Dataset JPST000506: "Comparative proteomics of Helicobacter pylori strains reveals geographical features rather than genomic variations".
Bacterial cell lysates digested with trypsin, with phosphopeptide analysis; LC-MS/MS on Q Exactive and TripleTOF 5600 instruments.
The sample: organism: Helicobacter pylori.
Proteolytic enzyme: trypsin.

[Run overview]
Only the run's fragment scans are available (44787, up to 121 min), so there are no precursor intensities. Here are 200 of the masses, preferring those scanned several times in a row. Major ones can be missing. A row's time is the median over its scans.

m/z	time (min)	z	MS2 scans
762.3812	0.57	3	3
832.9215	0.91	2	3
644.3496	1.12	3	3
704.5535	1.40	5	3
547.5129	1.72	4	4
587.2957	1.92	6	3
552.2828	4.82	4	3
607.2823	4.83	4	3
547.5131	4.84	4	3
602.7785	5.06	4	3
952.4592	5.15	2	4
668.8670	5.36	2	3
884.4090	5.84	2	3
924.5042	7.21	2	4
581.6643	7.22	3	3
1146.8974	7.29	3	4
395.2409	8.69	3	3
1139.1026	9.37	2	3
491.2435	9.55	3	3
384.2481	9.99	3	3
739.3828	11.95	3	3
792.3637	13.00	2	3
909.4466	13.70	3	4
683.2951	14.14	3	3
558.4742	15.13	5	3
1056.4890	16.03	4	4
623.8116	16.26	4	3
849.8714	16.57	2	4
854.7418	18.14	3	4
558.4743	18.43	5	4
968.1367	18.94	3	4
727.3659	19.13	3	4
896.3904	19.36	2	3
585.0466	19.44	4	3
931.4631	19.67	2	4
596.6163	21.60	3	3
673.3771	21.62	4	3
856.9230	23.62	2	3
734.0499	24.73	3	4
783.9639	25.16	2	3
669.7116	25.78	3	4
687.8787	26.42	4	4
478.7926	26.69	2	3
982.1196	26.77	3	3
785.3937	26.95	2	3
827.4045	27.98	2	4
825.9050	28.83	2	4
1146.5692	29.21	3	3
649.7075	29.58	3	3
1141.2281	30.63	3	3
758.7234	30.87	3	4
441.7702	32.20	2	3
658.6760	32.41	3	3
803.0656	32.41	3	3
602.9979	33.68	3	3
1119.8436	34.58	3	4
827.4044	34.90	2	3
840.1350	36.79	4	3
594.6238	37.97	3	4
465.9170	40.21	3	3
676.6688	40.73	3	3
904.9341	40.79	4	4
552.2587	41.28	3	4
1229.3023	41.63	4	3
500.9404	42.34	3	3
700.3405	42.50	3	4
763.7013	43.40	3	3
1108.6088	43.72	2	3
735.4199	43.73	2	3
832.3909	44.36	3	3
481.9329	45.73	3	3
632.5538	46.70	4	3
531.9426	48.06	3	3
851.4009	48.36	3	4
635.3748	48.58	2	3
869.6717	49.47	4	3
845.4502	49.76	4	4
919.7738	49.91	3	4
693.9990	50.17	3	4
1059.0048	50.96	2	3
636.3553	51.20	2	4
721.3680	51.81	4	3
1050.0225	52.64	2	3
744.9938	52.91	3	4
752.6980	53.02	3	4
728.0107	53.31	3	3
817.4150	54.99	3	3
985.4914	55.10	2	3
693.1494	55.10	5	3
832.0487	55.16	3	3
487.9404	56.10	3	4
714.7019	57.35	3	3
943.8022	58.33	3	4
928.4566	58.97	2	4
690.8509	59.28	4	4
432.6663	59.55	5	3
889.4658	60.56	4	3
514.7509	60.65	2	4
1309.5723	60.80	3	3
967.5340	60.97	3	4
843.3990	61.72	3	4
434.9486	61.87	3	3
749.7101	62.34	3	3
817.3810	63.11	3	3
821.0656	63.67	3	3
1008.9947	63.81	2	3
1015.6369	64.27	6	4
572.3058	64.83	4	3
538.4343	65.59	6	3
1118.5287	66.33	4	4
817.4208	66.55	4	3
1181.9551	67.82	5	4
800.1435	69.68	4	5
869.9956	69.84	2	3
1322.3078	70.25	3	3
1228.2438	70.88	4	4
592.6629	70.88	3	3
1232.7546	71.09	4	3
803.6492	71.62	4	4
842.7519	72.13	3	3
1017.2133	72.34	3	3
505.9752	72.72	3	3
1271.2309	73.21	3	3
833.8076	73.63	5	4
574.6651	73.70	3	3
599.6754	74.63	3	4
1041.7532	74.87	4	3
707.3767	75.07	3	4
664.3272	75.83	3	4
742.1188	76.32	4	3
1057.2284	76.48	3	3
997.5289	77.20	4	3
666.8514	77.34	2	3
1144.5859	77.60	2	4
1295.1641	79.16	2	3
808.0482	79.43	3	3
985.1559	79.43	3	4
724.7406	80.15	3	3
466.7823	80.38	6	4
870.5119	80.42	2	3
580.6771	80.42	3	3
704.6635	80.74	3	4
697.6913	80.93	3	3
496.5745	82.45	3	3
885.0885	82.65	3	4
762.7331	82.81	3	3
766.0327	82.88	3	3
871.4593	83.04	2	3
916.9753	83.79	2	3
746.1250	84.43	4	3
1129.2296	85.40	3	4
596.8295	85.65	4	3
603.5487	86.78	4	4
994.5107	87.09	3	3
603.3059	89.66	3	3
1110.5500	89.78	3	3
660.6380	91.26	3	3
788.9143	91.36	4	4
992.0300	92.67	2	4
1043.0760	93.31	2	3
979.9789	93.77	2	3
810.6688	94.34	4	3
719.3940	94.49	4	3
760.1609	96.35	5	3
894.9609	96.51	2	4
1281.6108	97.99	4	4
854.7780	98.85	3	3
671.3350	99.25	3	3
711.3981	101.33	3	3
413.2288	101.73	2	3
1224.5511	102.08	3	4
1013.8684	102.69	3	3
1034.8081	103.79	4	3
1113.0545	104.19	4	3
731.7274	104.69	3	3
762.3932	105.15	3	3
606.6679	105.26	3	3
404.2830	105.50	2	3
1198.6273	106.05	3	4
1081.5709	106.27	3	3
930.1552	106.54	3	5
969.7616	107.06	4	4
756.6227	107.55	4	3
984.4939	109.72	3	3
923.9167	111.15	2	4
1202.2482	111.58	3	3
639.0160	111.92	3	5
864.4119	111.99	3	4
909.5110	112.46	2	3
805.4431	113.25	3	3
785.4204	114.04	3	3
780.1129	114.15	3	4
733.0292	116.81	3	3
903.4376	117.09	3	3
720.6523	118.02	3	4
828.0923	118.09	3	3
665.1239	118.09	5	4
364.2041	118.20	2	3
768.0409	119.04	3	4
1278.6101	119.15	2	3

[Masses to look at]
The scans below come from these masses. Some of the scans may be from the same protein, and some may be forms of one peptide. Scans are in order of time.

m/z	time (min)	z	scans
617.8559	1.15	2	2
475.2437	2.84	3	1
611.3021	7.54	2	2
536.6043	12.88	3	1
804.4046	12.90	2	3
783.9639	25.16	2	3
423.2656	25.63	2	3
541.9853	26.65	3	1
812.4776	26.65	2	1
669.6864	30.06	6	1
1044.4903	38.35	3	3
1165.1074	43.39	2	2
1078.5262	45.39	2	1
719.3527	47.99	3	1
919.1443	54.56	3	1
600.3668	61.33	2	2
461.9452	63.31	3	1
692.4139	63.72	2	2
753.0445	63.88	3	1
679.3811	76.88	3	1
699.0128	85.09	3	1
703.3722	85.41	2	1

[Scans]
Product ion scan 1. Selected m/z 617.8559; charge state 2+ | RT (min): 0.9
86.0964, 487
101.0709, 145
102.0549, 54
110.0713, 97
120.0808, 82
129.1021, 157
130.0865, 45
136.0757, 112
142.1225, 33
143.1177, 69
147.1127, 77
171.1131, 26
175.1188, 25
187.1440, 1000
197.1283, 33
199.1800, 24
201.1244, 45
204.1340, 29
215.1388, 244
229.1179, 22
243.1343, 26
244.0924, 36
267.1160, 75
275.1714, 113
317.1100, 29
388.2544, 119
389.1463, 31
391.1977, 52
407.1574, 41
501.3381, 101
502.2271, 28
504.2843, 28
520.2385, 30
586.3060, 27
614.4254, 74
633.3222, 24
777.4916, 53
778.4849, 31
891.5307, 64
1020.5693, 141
Ion assignments: immonium L/I = 86.0964 | immonium E = 102.0549 | y1-H2O = 129.1021 | y1-NH3 = 130.0865 | immonium Y = 136.0757 | internal LG-CO = 143.1177 | y1 = 147.1127 | internal LG = 171.1131 | a2 = 187.1440 | b2-H2O = 197.1283 | y2-NH3 = 201.1244 | b2 = 215.1388 | internal LE = 243.1343 | internal EN = 244.0924 | y3 = 275.1714 | y4 = 388.2544 | internal ENY-H2O = 389.1463 | internal NYL = 391.1977 | internal ENY = 407.1574 | y5 = 501.3381 | internal NYLL = 504.2843 | internal LENY = 520.2385 | y6 = 614.4254 | y7 = 777.4916 | y8 = 891.5307 | y9 = 1020.5693
Best match: TLENYLLLGAK
Match confidence: confident, 99%
Next best: none

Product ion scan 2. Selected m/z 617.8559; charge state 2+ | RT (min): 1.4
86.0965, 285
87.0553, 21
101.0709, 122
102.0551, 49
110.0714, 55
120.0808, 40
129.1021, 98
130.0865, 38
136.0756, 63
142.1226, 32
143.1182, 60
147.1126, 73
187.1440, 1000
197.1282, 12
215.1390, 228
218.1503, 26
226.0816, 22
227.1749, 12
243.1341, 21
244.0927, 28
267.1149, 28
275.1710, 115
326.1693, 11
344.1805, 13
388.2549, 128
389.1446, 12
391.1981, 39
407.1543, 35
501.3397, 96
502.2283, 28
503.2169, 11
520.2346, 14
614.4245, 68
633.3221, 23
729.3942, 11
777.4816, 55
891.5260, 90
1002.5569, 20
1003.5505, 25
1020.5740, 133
The same precursor as scan 1. Recurring here: that scan's y1, y3, y4, y5, y6, y7, y8 and y9.
Ion assignments: immonium L/I = 86.0965 | immonium N = 87.0553 | immonium E = 102.0551 | y1-H2O = 129.1021 | y1-NH3 = 130.0865 | immonium Y = 136.0756 | y1 = 147.1126 | a2 = 187.1440 | b2-H2O = 197.1282 | b2 = 215.1390 | y2 = 218.1503 | internal EN-H2O = 226.0816 | internal LL = 227.1749 | internal LE = 243.1341 | internal EN = 244.0927 | y3 = 275.1710 | b3-H2O = 326.1693 | b3 = 344.1805 | y4 = 388.2549 | internal ENY-H2O = 389.1446 | internal NYL = 391.1981 | internal ENY = 407.1543 | y5 = 501.3397 | y6 = 614.4245 | y7 = 777.4816 | y8 = 891.5260 | y9-H2O = 1002.5569 | y9-NH3 = 1003.5505 | y9 = 1020.5740
Best match: TLENYLLLGAK
Match confidence: confident, 99%
Next best: none

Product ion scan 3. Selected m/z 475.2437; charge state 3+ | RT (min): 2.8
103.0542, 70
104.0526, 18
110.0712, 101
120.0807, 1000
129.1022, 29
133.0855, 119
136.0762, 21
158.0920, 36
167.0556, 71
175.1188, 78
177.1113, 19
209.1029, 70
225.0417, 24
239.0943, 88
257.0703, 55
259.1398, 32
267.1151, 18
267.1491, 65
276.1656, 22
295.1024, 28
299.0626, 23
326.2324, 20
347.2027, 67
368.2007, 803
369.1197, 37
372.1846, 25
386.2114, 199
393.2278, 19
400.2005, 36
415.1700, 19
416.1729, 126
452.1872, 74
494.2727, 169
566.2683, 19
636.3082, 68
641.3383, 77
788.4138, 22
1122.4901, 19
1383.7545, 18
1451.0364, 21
Ion assignments: immonium H = 110.0712 | immonium F = 120.0807 | y1-NH3 = 158.0920 | y1 = 175.1188 | b2 = 209.1029 | y2-NH3 = 259.1398 | y2 = 276.1656 | y3 = 347.2027 | b4 = 452.1872 | y4 = 494.2727 | b10-NH3^2+ = 566.2683 | b6 = 636.3082 | y5 = 641.3383 | y6 = 788.4138
Best match: AHNEIAFFFATR
Match confidence: confident, 99%
Next best: none

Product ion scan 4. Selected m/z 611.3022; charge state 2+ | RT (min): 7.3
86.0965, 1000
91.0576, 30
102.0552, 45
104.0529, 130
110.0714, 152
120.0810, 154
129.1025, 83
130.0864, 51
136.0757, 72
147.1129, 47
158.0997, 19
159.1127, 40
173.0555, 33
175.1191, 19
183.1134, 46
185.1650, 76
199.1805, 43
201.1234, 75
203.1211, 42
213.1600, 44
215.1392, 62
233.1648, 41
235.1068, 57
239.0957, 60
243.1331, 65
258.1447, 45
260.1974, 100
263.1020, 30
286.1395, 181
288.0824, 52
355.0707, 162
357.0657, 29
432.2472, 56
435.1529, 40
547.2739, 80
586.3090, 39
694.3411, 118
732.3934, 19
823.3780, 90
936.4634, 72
Ion assignments: immonium L/I = 86.0965 | immonium E = 102.0552 | immonium F = 120.0810 | y1-H2O = 129.1025 | y1-NH3 = 130.0864 | y1 = 147.1129 | b2 = 173.0555 | internal LE-CO = 215.1392 | internal FN[Deamidated]-CO = 235.1068 | internal LE = 243.1331 | a3 = 258.1447 | y2 = 260.1974 | internal FN[Deamidated] = 263.1020 | b3 = 286.1395 | internal N[Deamidated]GD = 288.0824 | y4 = 432.2472 | internal FN[Deamidated]GD = 435.1529 | y5 = 547.2739 | y6 = 694.3411 | y7 = 823.3780 | y8 = 936.4634
Best match: DGLLEFN[Deamidated]GDLK
Match confidence: confident, 99%
Next best: none

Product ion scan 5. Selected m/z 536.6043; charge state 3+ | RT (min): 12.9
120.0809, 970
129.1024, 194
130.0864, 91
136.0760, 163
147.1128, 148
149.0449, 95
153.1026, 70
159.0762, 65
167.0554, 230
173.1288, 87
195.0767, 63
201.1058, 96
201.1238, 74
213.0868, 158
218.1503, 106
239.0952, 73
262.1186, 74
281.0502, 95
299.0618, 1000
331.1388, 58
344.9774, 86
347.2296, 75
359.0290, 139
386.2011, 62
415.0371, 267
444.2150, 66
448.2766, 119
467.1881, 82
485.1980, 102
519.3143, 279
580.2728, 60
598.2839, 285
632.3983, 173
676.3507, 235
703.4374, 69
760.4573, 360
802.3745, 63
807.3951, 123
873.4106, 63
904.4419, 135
Ion assignments: immonium F = 120.0809 | y1-H2O = 129.1024 | y1-NH3 = 130.0864 | y1 = 147.1128 | y2-NH3 = 201.1238 | y2 = 218.1503 | b2 = 262.1186 | b3-H2O = 331.1388 | y8-NH3^2+ = 444.2150 | y6 = 676.3507 | y7 = 807.3951 | y8 = 904.4419
Best match: FNSIEIPMSLEEAK
Match confidence: fairly confident, 90%
Next best: none

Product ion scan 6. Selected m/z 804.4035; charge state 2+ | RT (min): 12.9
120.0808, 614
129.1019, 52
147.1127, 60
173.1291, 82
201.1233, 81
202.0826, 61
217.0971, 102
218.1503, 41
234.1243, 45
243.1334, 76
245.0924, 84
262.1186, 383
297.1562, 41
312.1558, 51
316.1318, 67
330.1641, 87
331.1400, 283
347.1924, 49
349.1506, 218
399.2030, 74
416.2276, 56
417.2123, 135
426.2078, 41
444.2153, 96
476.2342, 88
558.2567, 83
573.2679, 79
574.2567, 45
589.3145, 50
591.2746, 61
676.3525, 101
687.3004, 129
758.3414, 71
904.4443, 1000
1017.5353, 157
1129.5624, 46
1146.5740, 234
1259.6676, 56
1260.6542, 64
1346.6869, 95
The same neutral mass as scan 5, in a different charge state and at about the same time. Recurring here: scan 5's b2, y1, y2, y6 and y8.
Ion assignments: immonium F = 120.0808 | y1-H2O = 129.1019 | y1 = 147.1127 | y2-NH3 = 201.1233 | internal NS = 202.0826 | y2 = 218.1503 | a2 = 234.1243 | internal IE = 243.1334 | b2-NH3 = 245.0924 | b2 = 262.1186 | internal PMS = 316.1318 | y3-NH3 = 330.1641 | b3-H2O = 331.1400 | y3 = 347.1924 | b3 = 349.1506 | y4 = 476.2342 | internal PMSLE = 558.2567 | b5-H2O = 573.2679 | b5-NH3 = 574.2567 | y5 = 589.3145 | b5 = 591.2746 | y6 = 676.3525 | internal PMSLEE = 687.3004 | y8 = 904.4443 | y9 = 1017.5353 | y10 = 1146.5740 | y11 = 1259.6676 | y12 = 1346.6869
Best match: FNSIEIPMSLEEAK
Match confidence: confident, 99%
Next best: none

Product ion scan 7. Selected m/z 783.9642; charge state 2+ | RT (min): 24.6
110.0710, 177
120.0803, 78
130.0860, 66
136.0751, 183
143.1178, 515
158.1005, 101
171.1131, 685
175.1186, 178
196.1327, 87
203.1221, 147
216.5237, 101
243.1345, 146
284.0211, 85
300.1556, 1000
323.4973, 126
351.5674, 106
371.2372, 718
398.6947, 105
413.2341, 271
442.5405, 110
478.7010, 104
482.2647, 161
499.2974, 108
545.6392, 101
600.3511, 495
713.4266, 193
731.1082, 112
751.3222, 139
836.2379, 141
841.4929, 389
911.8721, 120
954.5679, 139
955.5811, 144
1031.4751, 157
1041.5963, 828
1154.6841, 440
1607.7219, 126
Ion assignments: a2 = 143.1178 | b2 = 171.1131 | y1 = 175.1186 | internal EL = 243.1345 | b3 = 300.1556 | y3 = 371.2372 | b4 = 413.2341 | y4-NH3 = 482.2647 | y4 = 499.2974 | y5 = 600.3511 | y6 = 713.4266 | y7 = 841.4929 | y8 = 954.5679 | y9 = 1041.5963 | y10 = 1154.6841
Best match: AVELLSLQLTQPVR
Match confidence: confident, 99%
Next best: none

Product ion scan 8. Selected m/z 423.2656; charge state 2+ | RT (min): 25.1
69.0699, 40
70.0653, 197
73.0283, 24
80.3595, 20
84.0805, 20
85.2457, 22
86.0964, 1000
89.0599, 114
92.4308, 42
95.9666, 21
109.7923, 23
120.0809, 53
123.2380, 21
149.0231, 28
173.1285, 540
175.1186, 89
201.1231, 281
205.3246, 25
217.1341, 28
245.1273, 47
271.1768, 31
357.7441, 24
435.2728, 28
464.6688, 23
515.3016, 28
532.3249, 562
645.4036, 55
Ion assignments: immonium P = 70.0653 | immonium L/I = 86.0964 | immonium F = 120.0809 | a2 = 173.1285 | y1 = 175.1186 | b2 = 201.1231 | internal PF-CO = 217.1341 | internal PF = 245.1273 | y2-NH3 = 271.1768 | y3 = 435.2728 | y4-NH3 = 515.3016 | y4 = 532.3249 | y5 = 645.4036
Best match: SLIPFLR
Match confidence: leaning, 70%
Next best: none

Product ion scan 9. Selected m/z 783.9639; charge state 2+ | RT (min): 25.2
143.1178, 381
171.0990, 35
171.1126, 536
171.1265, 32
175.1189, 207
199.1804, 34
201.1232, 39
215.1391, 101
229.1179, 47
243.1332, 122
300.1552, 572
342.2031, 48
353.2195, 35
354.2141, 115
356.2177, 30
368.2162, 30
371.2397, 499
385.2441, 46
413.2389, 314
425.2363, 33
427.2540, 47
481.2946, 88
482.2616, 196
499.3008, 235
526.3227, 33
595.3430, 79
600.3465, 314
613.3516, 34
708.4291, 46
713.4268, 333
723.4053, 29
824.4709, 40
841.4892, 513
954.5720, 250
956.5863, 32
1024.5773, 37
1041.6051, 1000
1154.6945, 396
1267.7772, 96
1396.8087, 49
Same precursor as scan 7. Shared peaks include that scan's y3, y4, y5, y6, y7, y8, y9 and y10.
Ion assignments: a2 = 143.1178 | b2 = 171.1126 | y1 = 175.1189 | internal LS = 201.1232 | internal LT = 215.1391 | internal VE = 229.1179 | internal EL = 243.1332 | b3 = 300.1552 | internal VEL = 342.2031 | y3-NH3 = 354.2141 | internal ELL = 356.2177 | y3 = 371.2397 | a4 = 385.2441 | b4 = 413.2389 | y4 = 499.3008 | b5 = 526.3227 | b6-H2O = 595.3430 | y5 = 600.3465 | b6 = 613.3516 | b7-H2O = 708.4291 | y6 = 713.4268 | y7 = 841.4892 | y8 = 954.5720 | y9-NH3 = 1024.5773 | y9 = 1041.6051 | y10 = 1154.6945 | y11 = 1267.7772 | y12 = 1396.8087
Best match: AVELLSLQLTQPVR
Match confidence: confident, 99%
Next best: none

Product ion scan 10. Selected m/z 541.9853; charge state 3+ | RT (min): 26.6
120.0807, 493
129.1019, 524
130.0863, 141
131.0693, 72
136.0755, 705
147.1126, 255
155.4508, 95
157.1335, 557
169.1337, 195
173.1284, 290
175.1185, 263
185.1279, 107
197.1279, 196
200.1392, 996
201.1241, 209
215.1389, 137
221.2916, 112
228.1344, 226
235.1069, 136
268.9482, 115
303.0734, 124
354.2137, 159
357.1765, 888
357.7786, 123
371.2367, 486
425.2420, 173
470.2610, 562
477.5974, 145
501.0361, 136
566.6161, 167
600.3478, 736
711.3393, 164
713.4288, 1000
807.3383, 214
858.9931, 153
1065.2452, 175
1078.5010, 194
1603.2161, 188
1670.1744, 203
Relative to scan 7, this peptide measures about 57.02 Da heavier. The peaks in common include scan 7's y1, y3, y5 and y6. Moved by the same mass: scan 7's b2 to 228.1344, b3 to 357.1765, b4 to 470.2610.
Ion assignments: internal PV-CO = 169.1337 | internal LS-CO = 173.1284 | y1 = 175.1185 | internal PV = 197.1279 | a2 = 200.1392 | internal LS = 201.1241 | internal LT = 215.1389 | b2 = 228.1344 | y3-NH3 = 354.2137 | b3 = 357.1765 | y3 = 371.2367 | b4 = 470.2610 | y5 = 600.3478 | y6 = 713.4288
Best match: [Carbamidomethyl]-AVELLSLQLTQPVR
Match confidence: leaning, 75%
Next best: none

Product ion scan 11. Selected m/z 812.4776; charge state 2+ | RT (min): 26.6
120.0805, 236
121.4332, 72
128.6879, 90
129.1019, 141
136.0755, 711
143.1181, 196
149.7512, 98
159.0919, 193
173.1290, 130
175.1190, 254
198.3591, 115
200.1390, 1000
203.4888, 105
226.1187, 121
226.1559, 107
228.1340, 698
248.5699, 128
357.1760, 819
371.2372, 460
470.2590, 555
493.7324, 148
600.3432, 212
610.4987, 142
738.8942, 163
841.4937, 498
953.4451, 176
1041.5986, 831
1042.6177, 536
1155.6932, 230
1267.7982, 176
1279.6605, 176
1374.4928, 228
Against scan 7, this peptide measures about 57.03 Da heavier. The peaks in common include that scan's y1, y3, y5, y7 and y9. Moved by the same mass: scan 7's b2 to 228.1340, b3 to 357.1760, b4 to 470.2590.
Ion assignments: y1 = 175.1190 | a2 = 200.1390 | internal QP = 226.1187 | b2 = 228.1340 | b3 = 357.1760 | y3 = 371.2372 | b4 = 470.2590 | y5 = 600.3432 | y7 = 841.4937 | y9 = 1041.5986
Best match: [Carbamidomethyl]-AVELLSLQLTQPVR
Match confidence: leaning, 70%
Next best: none

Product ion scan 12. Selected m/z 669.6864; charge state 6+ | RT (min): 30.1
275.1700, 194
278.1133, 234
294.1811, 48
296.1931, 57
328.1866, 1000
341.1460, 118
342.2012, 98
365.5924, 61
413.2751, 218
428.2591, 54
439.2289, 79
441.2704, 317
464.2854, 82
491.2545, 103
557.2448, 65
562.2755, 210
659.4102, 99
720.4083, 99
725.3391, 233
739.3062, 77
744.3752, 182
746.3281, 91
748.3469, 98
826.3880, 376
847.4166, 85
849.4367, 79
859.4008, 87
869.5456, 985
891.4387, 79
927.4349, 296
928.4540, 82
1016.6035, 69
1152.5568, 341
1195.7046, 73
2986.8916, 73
Ion assignments: no assignments
Best match: no confident match

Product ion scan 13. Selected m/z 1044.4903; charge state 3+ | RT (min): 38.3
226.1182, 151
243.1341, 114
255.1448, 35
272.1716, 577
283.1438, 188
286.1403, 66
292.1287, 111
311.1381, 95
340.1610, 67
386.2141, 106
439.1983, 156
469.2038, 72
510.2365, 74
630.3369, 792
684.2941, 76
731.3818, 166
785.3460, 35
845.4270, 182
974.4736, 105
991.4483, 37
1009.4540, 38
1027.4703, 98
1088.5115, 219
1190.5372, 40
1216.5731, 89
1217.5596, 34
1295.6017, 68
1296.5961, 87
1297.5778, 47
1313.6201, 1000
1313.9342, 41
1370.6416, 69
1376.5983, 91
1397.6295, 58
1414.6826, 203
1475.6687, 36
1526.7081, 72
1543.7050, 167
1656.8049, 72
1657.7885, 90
Ion assignments: internal PQ = 226.1182 | internal EL = 243.1341 | y2-NH3 = 255.1448 | y2 = 272.1716 | a2 = 283.1438 | internal GEV = 286.1403 | internal YQ = 292.1287 | b2 = 311.1381 | internal PQN = 340.1610 | y3 = 386.2141 | b3 = 439.1983 | internal PQNE = 469.2038 | b4 = 510.2365 | y5 = 630.3369 | internal PQNENT = 684.2941 | y6 = 731.3818 | b7 = 785.3460 | y7 = 845.4270 | y8 = 974.4736 | b9-H2O = 1009.4540 | b9 = 1027.4703 | y9 = 1088.5115 | b10 = 1190.5372 | y10 = 1216.5731 | y11-H2O = 1295.6017 | y11-NH3 = 1296.5961 | y11 = 1313.6201 | b12 = 1376.5983 | y12-NH3 = 1397.6295 | y12 = 1414.6826 | b13 = 1475.6687 | y13 = 1543.7050 | y14 = 1656.8049
Best match: FYQASTSELYGEVLETPQNENTPFNPR
Match confidence: confident, 99%
Next best: none

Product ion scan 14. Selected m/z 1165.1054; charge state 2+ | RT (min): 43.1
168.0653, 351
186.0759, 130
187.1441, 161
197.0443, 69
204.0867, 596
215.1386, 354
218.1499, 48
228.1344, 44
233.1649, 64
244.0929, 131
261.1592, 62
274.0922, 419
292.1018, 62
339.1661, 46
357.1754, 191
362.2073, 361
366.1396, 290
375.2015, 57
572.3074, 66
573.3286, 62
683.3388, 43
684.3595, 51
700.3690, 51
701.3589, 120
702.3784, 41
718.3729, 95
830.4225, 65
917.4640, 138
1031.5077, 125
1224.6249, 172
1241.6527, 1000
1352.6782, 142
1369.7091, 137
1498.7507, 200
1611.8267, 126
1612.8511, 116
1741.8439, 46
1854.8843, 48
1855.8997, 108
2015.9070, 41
Ion assignments: a2 = 187.1441 | b2 = 215.1386 | y2 = 218.1499 | internal IN = 228.1344 | internal LF-CO = 233.1649 | internal NE = 244.0929 | internal LF = 261.1592 | internal INE-H2O = 339.1661 | internal INE = 357.1754 | b3 = 362.2073 | internal FIN = 375.2015 | b5-NH3 = 572.3074 | y5 = 573.3286 | y6-NH3 = 684.3595 | b6-H2O = 700.3690 | b6-NH3 = 701.3589 | b6 = 718.3729 | y7 = 830.4225 | y8 = 917.4640 | y9 = 1031.5077 | y11-NH3 = 1224.6249 | y11 = 1241.6527 | y12-NH3 = 1352.6782 | y12 = 1369.7091 | y13 = 1498.7507 | y14 = 1611.8267 | y16 = 1854.8843
Best match: TLFINELEQPLNSEQQNLAK
Match confidence: confident, 99%
Next best: none

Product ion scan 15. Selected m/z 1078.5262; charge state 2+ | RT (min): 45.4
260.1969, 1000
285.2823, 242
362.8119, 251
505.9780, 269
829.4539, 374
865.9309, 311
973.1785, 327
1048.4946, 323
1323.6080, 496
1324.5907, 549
Ion assignments: y2 = 260.1969 | b11 = 1323.6080
Best match: SNNDRVDVFFELGC[Carbamidomethyl]GSVLK
Match confidence: tentative, 60%
Next best: none

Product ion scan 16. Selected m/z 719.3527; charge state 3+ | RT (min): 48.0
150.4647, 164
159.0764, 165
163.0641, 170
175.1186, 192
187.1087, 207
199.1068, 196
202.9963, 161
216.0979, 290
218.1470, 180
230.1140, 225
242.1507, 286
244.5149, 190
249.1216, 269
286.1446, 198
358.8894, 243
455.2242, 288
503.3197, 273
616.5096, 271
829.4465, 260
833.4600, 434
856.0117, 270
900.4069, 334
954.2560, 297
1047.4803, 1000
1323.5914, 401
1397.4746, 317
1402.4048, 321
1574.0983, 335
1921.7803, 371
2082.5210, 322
Ion assignments: y5 = 503.3197 | y8 = 833.4600 | b8 = 900.4069 | b9 = 1047.4803 | b11 = 1323.5914
Best match: SNNDRVDVFFELGC[Carbamidomethyl]GSVLK
Match confidence: tentative, 60%
Next best: none

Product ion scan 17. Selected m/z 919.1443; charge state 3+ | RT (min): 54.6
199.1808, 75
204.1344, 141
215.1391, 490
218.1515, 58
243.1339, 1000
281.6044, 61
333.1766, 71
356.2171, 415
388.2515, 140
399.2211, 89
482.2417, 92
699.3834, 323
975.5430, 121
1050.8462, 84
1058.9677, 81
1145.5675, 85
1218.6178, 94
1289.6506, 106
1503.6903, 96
Ion assignments: a2 = 215.1391 | b2 = 243.1339 | b3 = 356.2171
Best match: ELLEIQENIQQC[Carbamidomethyl]VGEAREILNQK as its M+1 isotope
Match confidence: doubtful, 25%
Next best: none

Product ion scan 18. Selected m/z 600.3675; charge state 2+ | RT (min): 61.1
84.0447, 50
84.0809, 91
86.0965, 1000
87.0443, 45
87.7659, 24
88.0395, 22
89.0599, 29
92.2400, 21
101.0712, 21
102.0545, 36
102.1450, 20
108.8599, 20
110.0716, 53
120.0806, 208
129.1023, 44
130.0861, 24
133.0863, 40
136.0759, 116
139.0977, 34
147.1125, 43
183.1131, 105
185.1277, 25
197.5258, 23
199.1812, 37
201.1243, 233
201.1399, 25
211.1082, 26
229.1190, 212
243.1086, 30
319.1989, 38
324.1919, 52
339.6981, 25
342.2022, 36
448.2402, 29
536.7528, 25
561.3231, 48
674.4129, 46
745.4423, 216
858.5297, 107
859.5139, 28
Ion assignments: immonium E-H2O = 84.0447 | immonium K-NH3 = 84.0809 | immonium L/I = 86.0965 | a1 = 102.0545 | y1-H2O = 129.1023 | y1-NH3 = 130.0861 | y1 = 147.1125 | internal LA = 185.1277 | a2 = 201.1243 | b2-H2O = 211.1082 | b2 = 229.1190 | y3 = 319.1989 | b3-H2O = 324.1919 | b3 = 342.2022 | y4 = 448.2402 | y5 = 561.3231 | y6 = 674.4129 | y7 = 745.4423 | y8 = 858.5297
Best match: EVILALLEATK
Match confidence: confident, 99%
Next best: none

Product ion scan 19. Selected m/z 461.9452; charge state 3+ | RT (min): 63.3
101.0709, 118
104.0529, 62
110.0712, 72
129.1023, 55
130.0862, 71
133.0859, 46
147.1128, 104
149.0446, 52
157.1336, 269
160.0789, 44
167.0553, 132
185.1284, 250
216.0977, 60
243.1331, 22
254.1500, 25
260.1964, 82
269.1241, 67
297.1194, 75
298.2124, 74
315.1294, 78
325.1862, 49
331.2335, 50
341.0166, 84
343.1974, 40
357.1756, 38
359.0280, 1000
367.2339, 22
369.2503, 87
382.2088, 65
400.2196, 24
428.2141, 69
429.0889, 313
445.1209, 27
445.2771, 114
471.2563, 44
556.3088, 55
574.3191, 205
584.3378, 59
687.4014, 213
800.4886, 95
Ion assignments: immonium Q = 101.0709 | y1-H2O = 129.1023 | y1-NH3 = 130.0862 | y1 = 147.1128 | a2 = 157.1336 | b2 = 185.1284 | y2 = 260.1964 | internal ENA-H2O = 297.1194 | b3 = 298.2124 | internal ENA = 315.1294 | y3 = 331.2335 | internal ALAS = 343.1974 | internal LEN = 357.1756 | b4 = 369.2503 | internal LASQ = 400.2196 | internal LENA = 428.2141 | y4 = 445.2771 | y5-H2O = 556.3088 | y5 = 574.3191 | b6 = 584.3378 | y6 = 687.4014 | y7 = 800.4886
Best match: IALASQLLENALK
Match confidence: confident, 99%
Next best: none

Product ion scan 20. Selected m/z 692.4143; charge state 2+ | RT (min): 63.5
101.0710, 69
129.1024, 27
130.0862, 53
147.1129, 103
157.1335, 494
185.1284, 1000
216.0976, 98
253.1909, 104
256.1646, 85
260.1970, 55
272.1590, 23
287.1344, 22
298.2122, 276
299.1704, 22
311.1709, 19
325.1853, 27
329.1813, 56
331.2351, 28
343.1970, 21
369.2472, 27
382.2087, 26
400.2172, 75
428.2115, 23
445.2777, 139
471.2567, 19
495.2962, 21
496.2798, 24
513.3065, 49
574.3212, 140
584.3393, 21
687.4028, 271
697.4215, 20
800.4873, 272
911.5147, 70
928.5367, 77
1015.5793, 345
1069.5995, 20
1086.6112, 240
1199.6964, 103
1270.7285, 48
Same neutral mass as scan 19, at another charge and at about the same time. Shared peaks include that scan's b6, y1, y2, y3, y4, y5, y6 and y7.
Ion assignments: immonium Q = 101.0710 | y1-H2O = 129.1024 | y1-NH3 = 130.0862 | y1 = 147.1129 | a2 = 157.1335 | b2 = 185.1284 | internal SQ = 216.0976 | internal ALA = 256.1646 | y2 = 260.1970 | internal LAS = 272.1590 | internal ASQ = 287.1344 | b3 = 298.2122 | internal NAL = 299.1704 | internal SQL-H2O = 311.1709 | internal SQL = 329.1813 | y3 = 331.2351 | internal ALAS = 343.1970 | b4 = 369.2472 | internal LASQ = 400.2172 | internal LENA = 428.2115 | y4 = 445.2777 | y5 = 574.3212 | b6 = 584.3393 | y6 = 687.4028 | b7 = 697.4215 | y7 = 800.4873 | y8-NH3 = 911.5147 | y8 = 928.5367 | y9 = 1015.5793 | y10-NH3 = 1069.5995 | y10 = 1086.6112 | y11 = 1199.6964 | y12 = 1270.7285
Best match: IALASQLLENALK
Match confidence: confident, 99%
Next best: none

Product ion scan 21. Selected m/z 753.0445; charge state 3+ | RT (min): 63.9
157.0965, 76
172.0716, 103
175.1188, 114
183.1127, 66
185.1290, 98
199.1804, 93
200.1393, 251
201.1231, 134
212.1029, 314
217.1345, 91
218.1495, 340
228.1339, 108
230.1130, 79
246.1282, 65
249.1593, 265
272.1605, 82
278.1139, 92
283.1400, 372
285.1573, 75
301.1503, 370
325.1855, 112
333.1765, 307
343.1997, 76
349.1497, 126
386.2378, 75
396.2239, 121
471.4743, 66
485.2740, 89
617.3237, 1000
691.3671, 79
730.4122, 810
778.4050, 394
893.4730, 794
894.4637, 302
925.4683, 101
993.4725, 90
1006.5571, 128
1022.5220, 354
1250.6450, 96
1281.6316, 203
Ion assignments: internal GN = 172.0716 | internal AI = 185.1290 | y2-H2O = 200.1393 | y2-NH3 = 201.1231 | b3-H2O = 212.1029 | y2 = 218.1495 | internal NL = 228.1339 | b3 = 230.1130 | internal SAI = 272.1605 | internal YN = 278.1139 | b4-H2O = 283.1400 | internal LGN = 285.1573 | b4 = 301.1503 | y3 = 333.1765 | internal ASAI = 343.1997 | internal AYN = 349.1497 | b5-H2O = 396.2239 | b6 = 485.2740 | y6 = 617.3237 | y7 = 730.4122 | y8 = 893.4730 | y9 = 1006.5571
Best match: AASAIAYNLTDC[Carbamidomethyl]LYLGNLDAK
Match confidence: confident, 99%
Next best: none

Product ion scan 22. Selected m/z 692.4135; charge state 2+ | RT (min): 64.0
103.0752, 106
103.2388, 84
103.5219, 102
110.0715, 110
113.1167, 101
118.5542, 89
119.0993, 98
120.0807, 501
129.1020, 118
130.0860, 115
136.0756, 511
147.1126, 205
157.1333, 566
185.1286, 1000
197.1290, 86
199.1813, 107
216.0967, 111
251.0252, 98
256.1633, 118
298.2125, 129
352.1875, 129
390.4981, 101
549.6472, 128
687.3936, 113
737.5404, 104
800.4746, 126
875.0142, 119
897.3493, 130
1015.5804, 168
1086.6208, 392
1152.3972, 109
Same neutral mass as scan 19, in a different charge state. Recurring here: that scan's b2, b3, y1 and y6.
Ion assignments: y1-H2O = 129.1020 | y1-NH3 = 130.0860 | y1 = 147.1126 | a2 = 157.1333 | b2 = 185.1286 | internal SQ = 216.0967 | internal ALA = 256.1633 | b3 = 298.2125 | y6 = 687.3936 | y9 = 1015.5804 | y10 = 1086.6208
Best match: IALASQLLENALK
Match confidence: confident, 99%
Next best: none

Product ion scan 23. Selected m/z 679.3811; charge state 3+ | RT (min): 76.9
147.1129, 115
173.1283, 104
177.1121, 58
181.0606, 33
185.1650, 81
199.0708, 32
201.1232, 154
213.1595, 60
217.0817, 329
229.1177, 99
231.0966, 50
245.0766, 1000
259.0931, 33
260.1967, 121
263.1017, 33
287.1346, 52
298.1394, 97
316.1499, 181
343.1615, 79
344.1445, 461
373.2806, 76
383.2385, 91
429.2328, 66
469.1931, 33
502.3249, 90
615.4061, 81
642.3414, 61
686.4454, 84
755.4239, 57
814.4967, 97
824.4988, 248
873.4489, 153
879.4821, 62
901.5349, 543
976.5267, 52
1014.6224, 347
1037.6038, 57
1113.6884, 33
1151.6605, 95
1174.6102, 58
Ion assignments: y1 = 147.1129 | a2 = 173.1283 | b2 = 201.1232 | b3-H2O = 298.1394 | b3 = 316.1499 | internal LND = 343.1615 | y3 = 383.2385 | b4 = 429.2328 | y7 = 824.4988 | y9 = 1037.6038 | y10 = 1151.6605
Best match: ISDILNDINNVSLQLHVK as its M+1 isotope
Match confidence: fairly confident, 90%
Next best: none

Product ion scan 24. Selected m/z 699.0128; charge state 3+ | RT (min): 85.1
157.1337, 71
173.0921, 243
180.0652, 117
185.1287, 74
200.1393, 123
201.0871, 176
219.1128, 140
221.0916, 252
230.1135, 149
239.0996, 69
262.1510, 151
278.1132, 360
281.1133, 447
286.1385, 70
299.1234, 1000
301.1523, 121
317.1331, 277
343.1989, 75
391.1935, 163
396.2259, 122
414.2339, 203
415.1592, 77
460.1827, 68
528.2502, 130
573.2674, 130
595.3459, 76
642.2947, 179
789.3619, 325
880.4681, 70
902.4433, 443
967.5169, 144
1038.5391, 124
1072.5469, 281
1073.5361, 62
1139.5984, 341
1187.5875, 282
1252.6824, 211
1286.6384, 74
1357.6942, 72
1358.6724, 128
Ion assignments: a2 = 173.0921 | b2 = 201.0871 | y2 = 262.1510 | internal AVN[Deamidated] = 286.1385 | y3 = 391.1935 | b4-H2O = 460.1827 | y4 = 528.2502 | b5-H2O = 573.2674 | y5 = 642.2947 | y6 = 789.3619 | y7 = 902.4433 | y9 = 1072.5469 | y10 = 1187.5875 | y11 = 1286.6384 | y12 = 1357.6942
Best match: EAYNLFAVN[Deamidated]GILFNHESR
Match confidence: fairly confident, 95%
Next best: none

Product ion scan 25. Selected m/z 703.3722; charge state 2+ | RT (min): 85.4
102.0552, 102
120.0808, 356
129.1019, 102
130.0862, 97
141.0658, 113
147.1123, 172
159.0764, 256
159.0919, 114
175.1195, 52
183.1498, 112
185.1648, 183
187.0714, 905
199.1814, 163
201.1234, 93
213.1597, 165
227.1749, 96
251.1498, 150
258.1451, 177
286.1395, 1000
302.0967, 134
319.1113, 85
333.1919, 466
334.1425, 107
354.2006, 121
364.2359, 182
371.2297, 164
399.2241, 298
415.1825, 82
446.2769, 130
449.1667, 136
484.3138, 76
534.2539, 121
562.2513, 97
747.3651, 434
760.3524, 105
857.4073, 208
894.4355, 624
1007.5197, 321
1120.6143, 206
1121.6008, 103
Ion assignments: immonium E = 102.0552 | immonium F = 120.0808 | y1-H2O = 129.1019 | y1-NH3 = 130.0862 | y1 = 147.1123 | a2 = 159.0764 | immonium W = 159.0919 | internal VL-CO = 185.1648 | b2 = 187.0714 | internal LL-CO = 199.1814 | internal VL = 213.1597 | internal LL = 227.1749 | a3 = 258.1451 | b3 = 286.1395 | internal GED = 302.0967 | y2 = 333.1919 | internal FGE = 334.1425 | a4 = 371.2297 | b4 = 399.2241 | internal GEDI = 415.1825 | y3 = 446.2769 | internal FGED = 449.1667 | y6 = 747.3651 | y7 = 894.4355 | y8 = 1007.5197
Best match: GEVLLFGEDIWK
Match confidence: confident, 99%
Next best: none

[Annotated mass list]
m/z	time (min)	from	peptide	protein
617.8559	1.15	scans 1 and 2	TLENYLLLGAK	gapA
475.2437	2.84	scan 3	AHNEIAFFFATR	ndk
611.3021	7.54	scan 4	DGLLEFN[Deamidated]GDLK	ABC transporter ATP-binding protein (A0A2A6S7Y6)
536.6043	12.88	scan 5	FNSIEIPMSLEEAK	a variant or close relative of Tellurite resistance TerB family protein (A0AB36S2M9)
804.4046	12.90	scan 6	FNSIEIPMSLEEAK	a variant or close relative of Tellurite resistance TerB family protein (A0AB36S2M9)
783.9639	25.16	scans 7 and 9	AVELLSLQLTQPVR	Malonyl CoA-acyl carrier protein transacylase (A0AAX0RLB7)
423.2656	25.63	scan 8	SLIPFLR (uncertain)	kdsB, if the peptide is right
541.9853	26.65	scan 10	[Carbamidomethyl]-AVELLSLQLTQPVR (uncertain)	Malonyl CoA-acyl carrier protein transacylase (A0AAX0RLB7), if the peptide is right
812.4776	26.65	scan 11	[Carbamidomethyl]-AVELLSLQLTQPVR (uncertain)	Malonyl CoA-acyl carrier protein transacylase (A0AAX0RLB7), if the peptide is right
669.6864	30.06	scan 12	not assigned	-
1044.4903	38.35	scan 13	FYQASTSELYGEVLETPQNENTPFNPR	gmd
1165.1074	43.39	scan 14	TLFINELEQPLNSEQQNLAK	a variant or close relative of Tellurite resistance TerB family protein (A0AB36S2M9)
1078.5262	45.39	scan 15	SNNDRVDVFFELGC[Carbamidomethyl]GSVLK (uncertain)	Malonyl CoA-acyl carrier protein transacylase (A0AAX0RLB7), if the peptide is right
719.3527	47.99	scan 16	SNNDRVDVFFELGC[Carbamidomethyl]GSVLK (uncertain)	Malonyl CoA-acyl carrier protein transacylase (A0AAX0RLB7), if the peptide is right
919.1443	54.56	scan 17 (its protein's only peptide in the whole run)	ELLEIQENIQQC[Carbamidomethyl]VGEAREILNQK as its M+1 isotope (only a guess)	Recombination protein F (A0AAD1G3N7), if the peptide is right (rests on one peptide)
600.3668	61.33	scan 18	EVILALLEATK	kdsB
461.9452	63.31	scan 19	IALASQLLENALK	Tellurite resistance TerB family protein (A0AB36S2M9)
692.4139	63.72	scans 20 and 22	IALASQLLENALK	Tellurite resistance TerB family protein (A0AB36S2M9)
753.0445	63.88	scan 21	AASAIAYNLTDC[Carbamidomethyl]LYLGNLDAK	gmd
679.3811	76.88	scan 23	ISDILNDINNVSLQLHVK as its M+1 isotope	glyA
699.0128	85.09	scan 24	EAYNLFAVN[Deamidated]GILFNHESR	gmd
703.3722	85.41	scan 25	GEVLLFGEDIWK	ABC transporter ATP-binding protein (A0A2A6S7Y6)

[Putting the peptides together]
- Scans 4 and 25: 2 peptides of ABC transporter ATP-binding protein (B0X64_01035, A0A2A6S7Y6). These scans cover residues 64-75 and 222-232 of its 261 residues.
- Scans 5, 6, 14, 19, 20 and 22: 3 peptides of Tellurite resistance TerB family protein (BB468_01560, A0AB36S2M9) or of its close relatives.
- Scans 13, 21 and 24: 3 peptides of GDP-mannose 4,6-dehydratase (gmd, O24885). These scans cover residues 130-156, 175-192 and 206-226 of its 381 residues.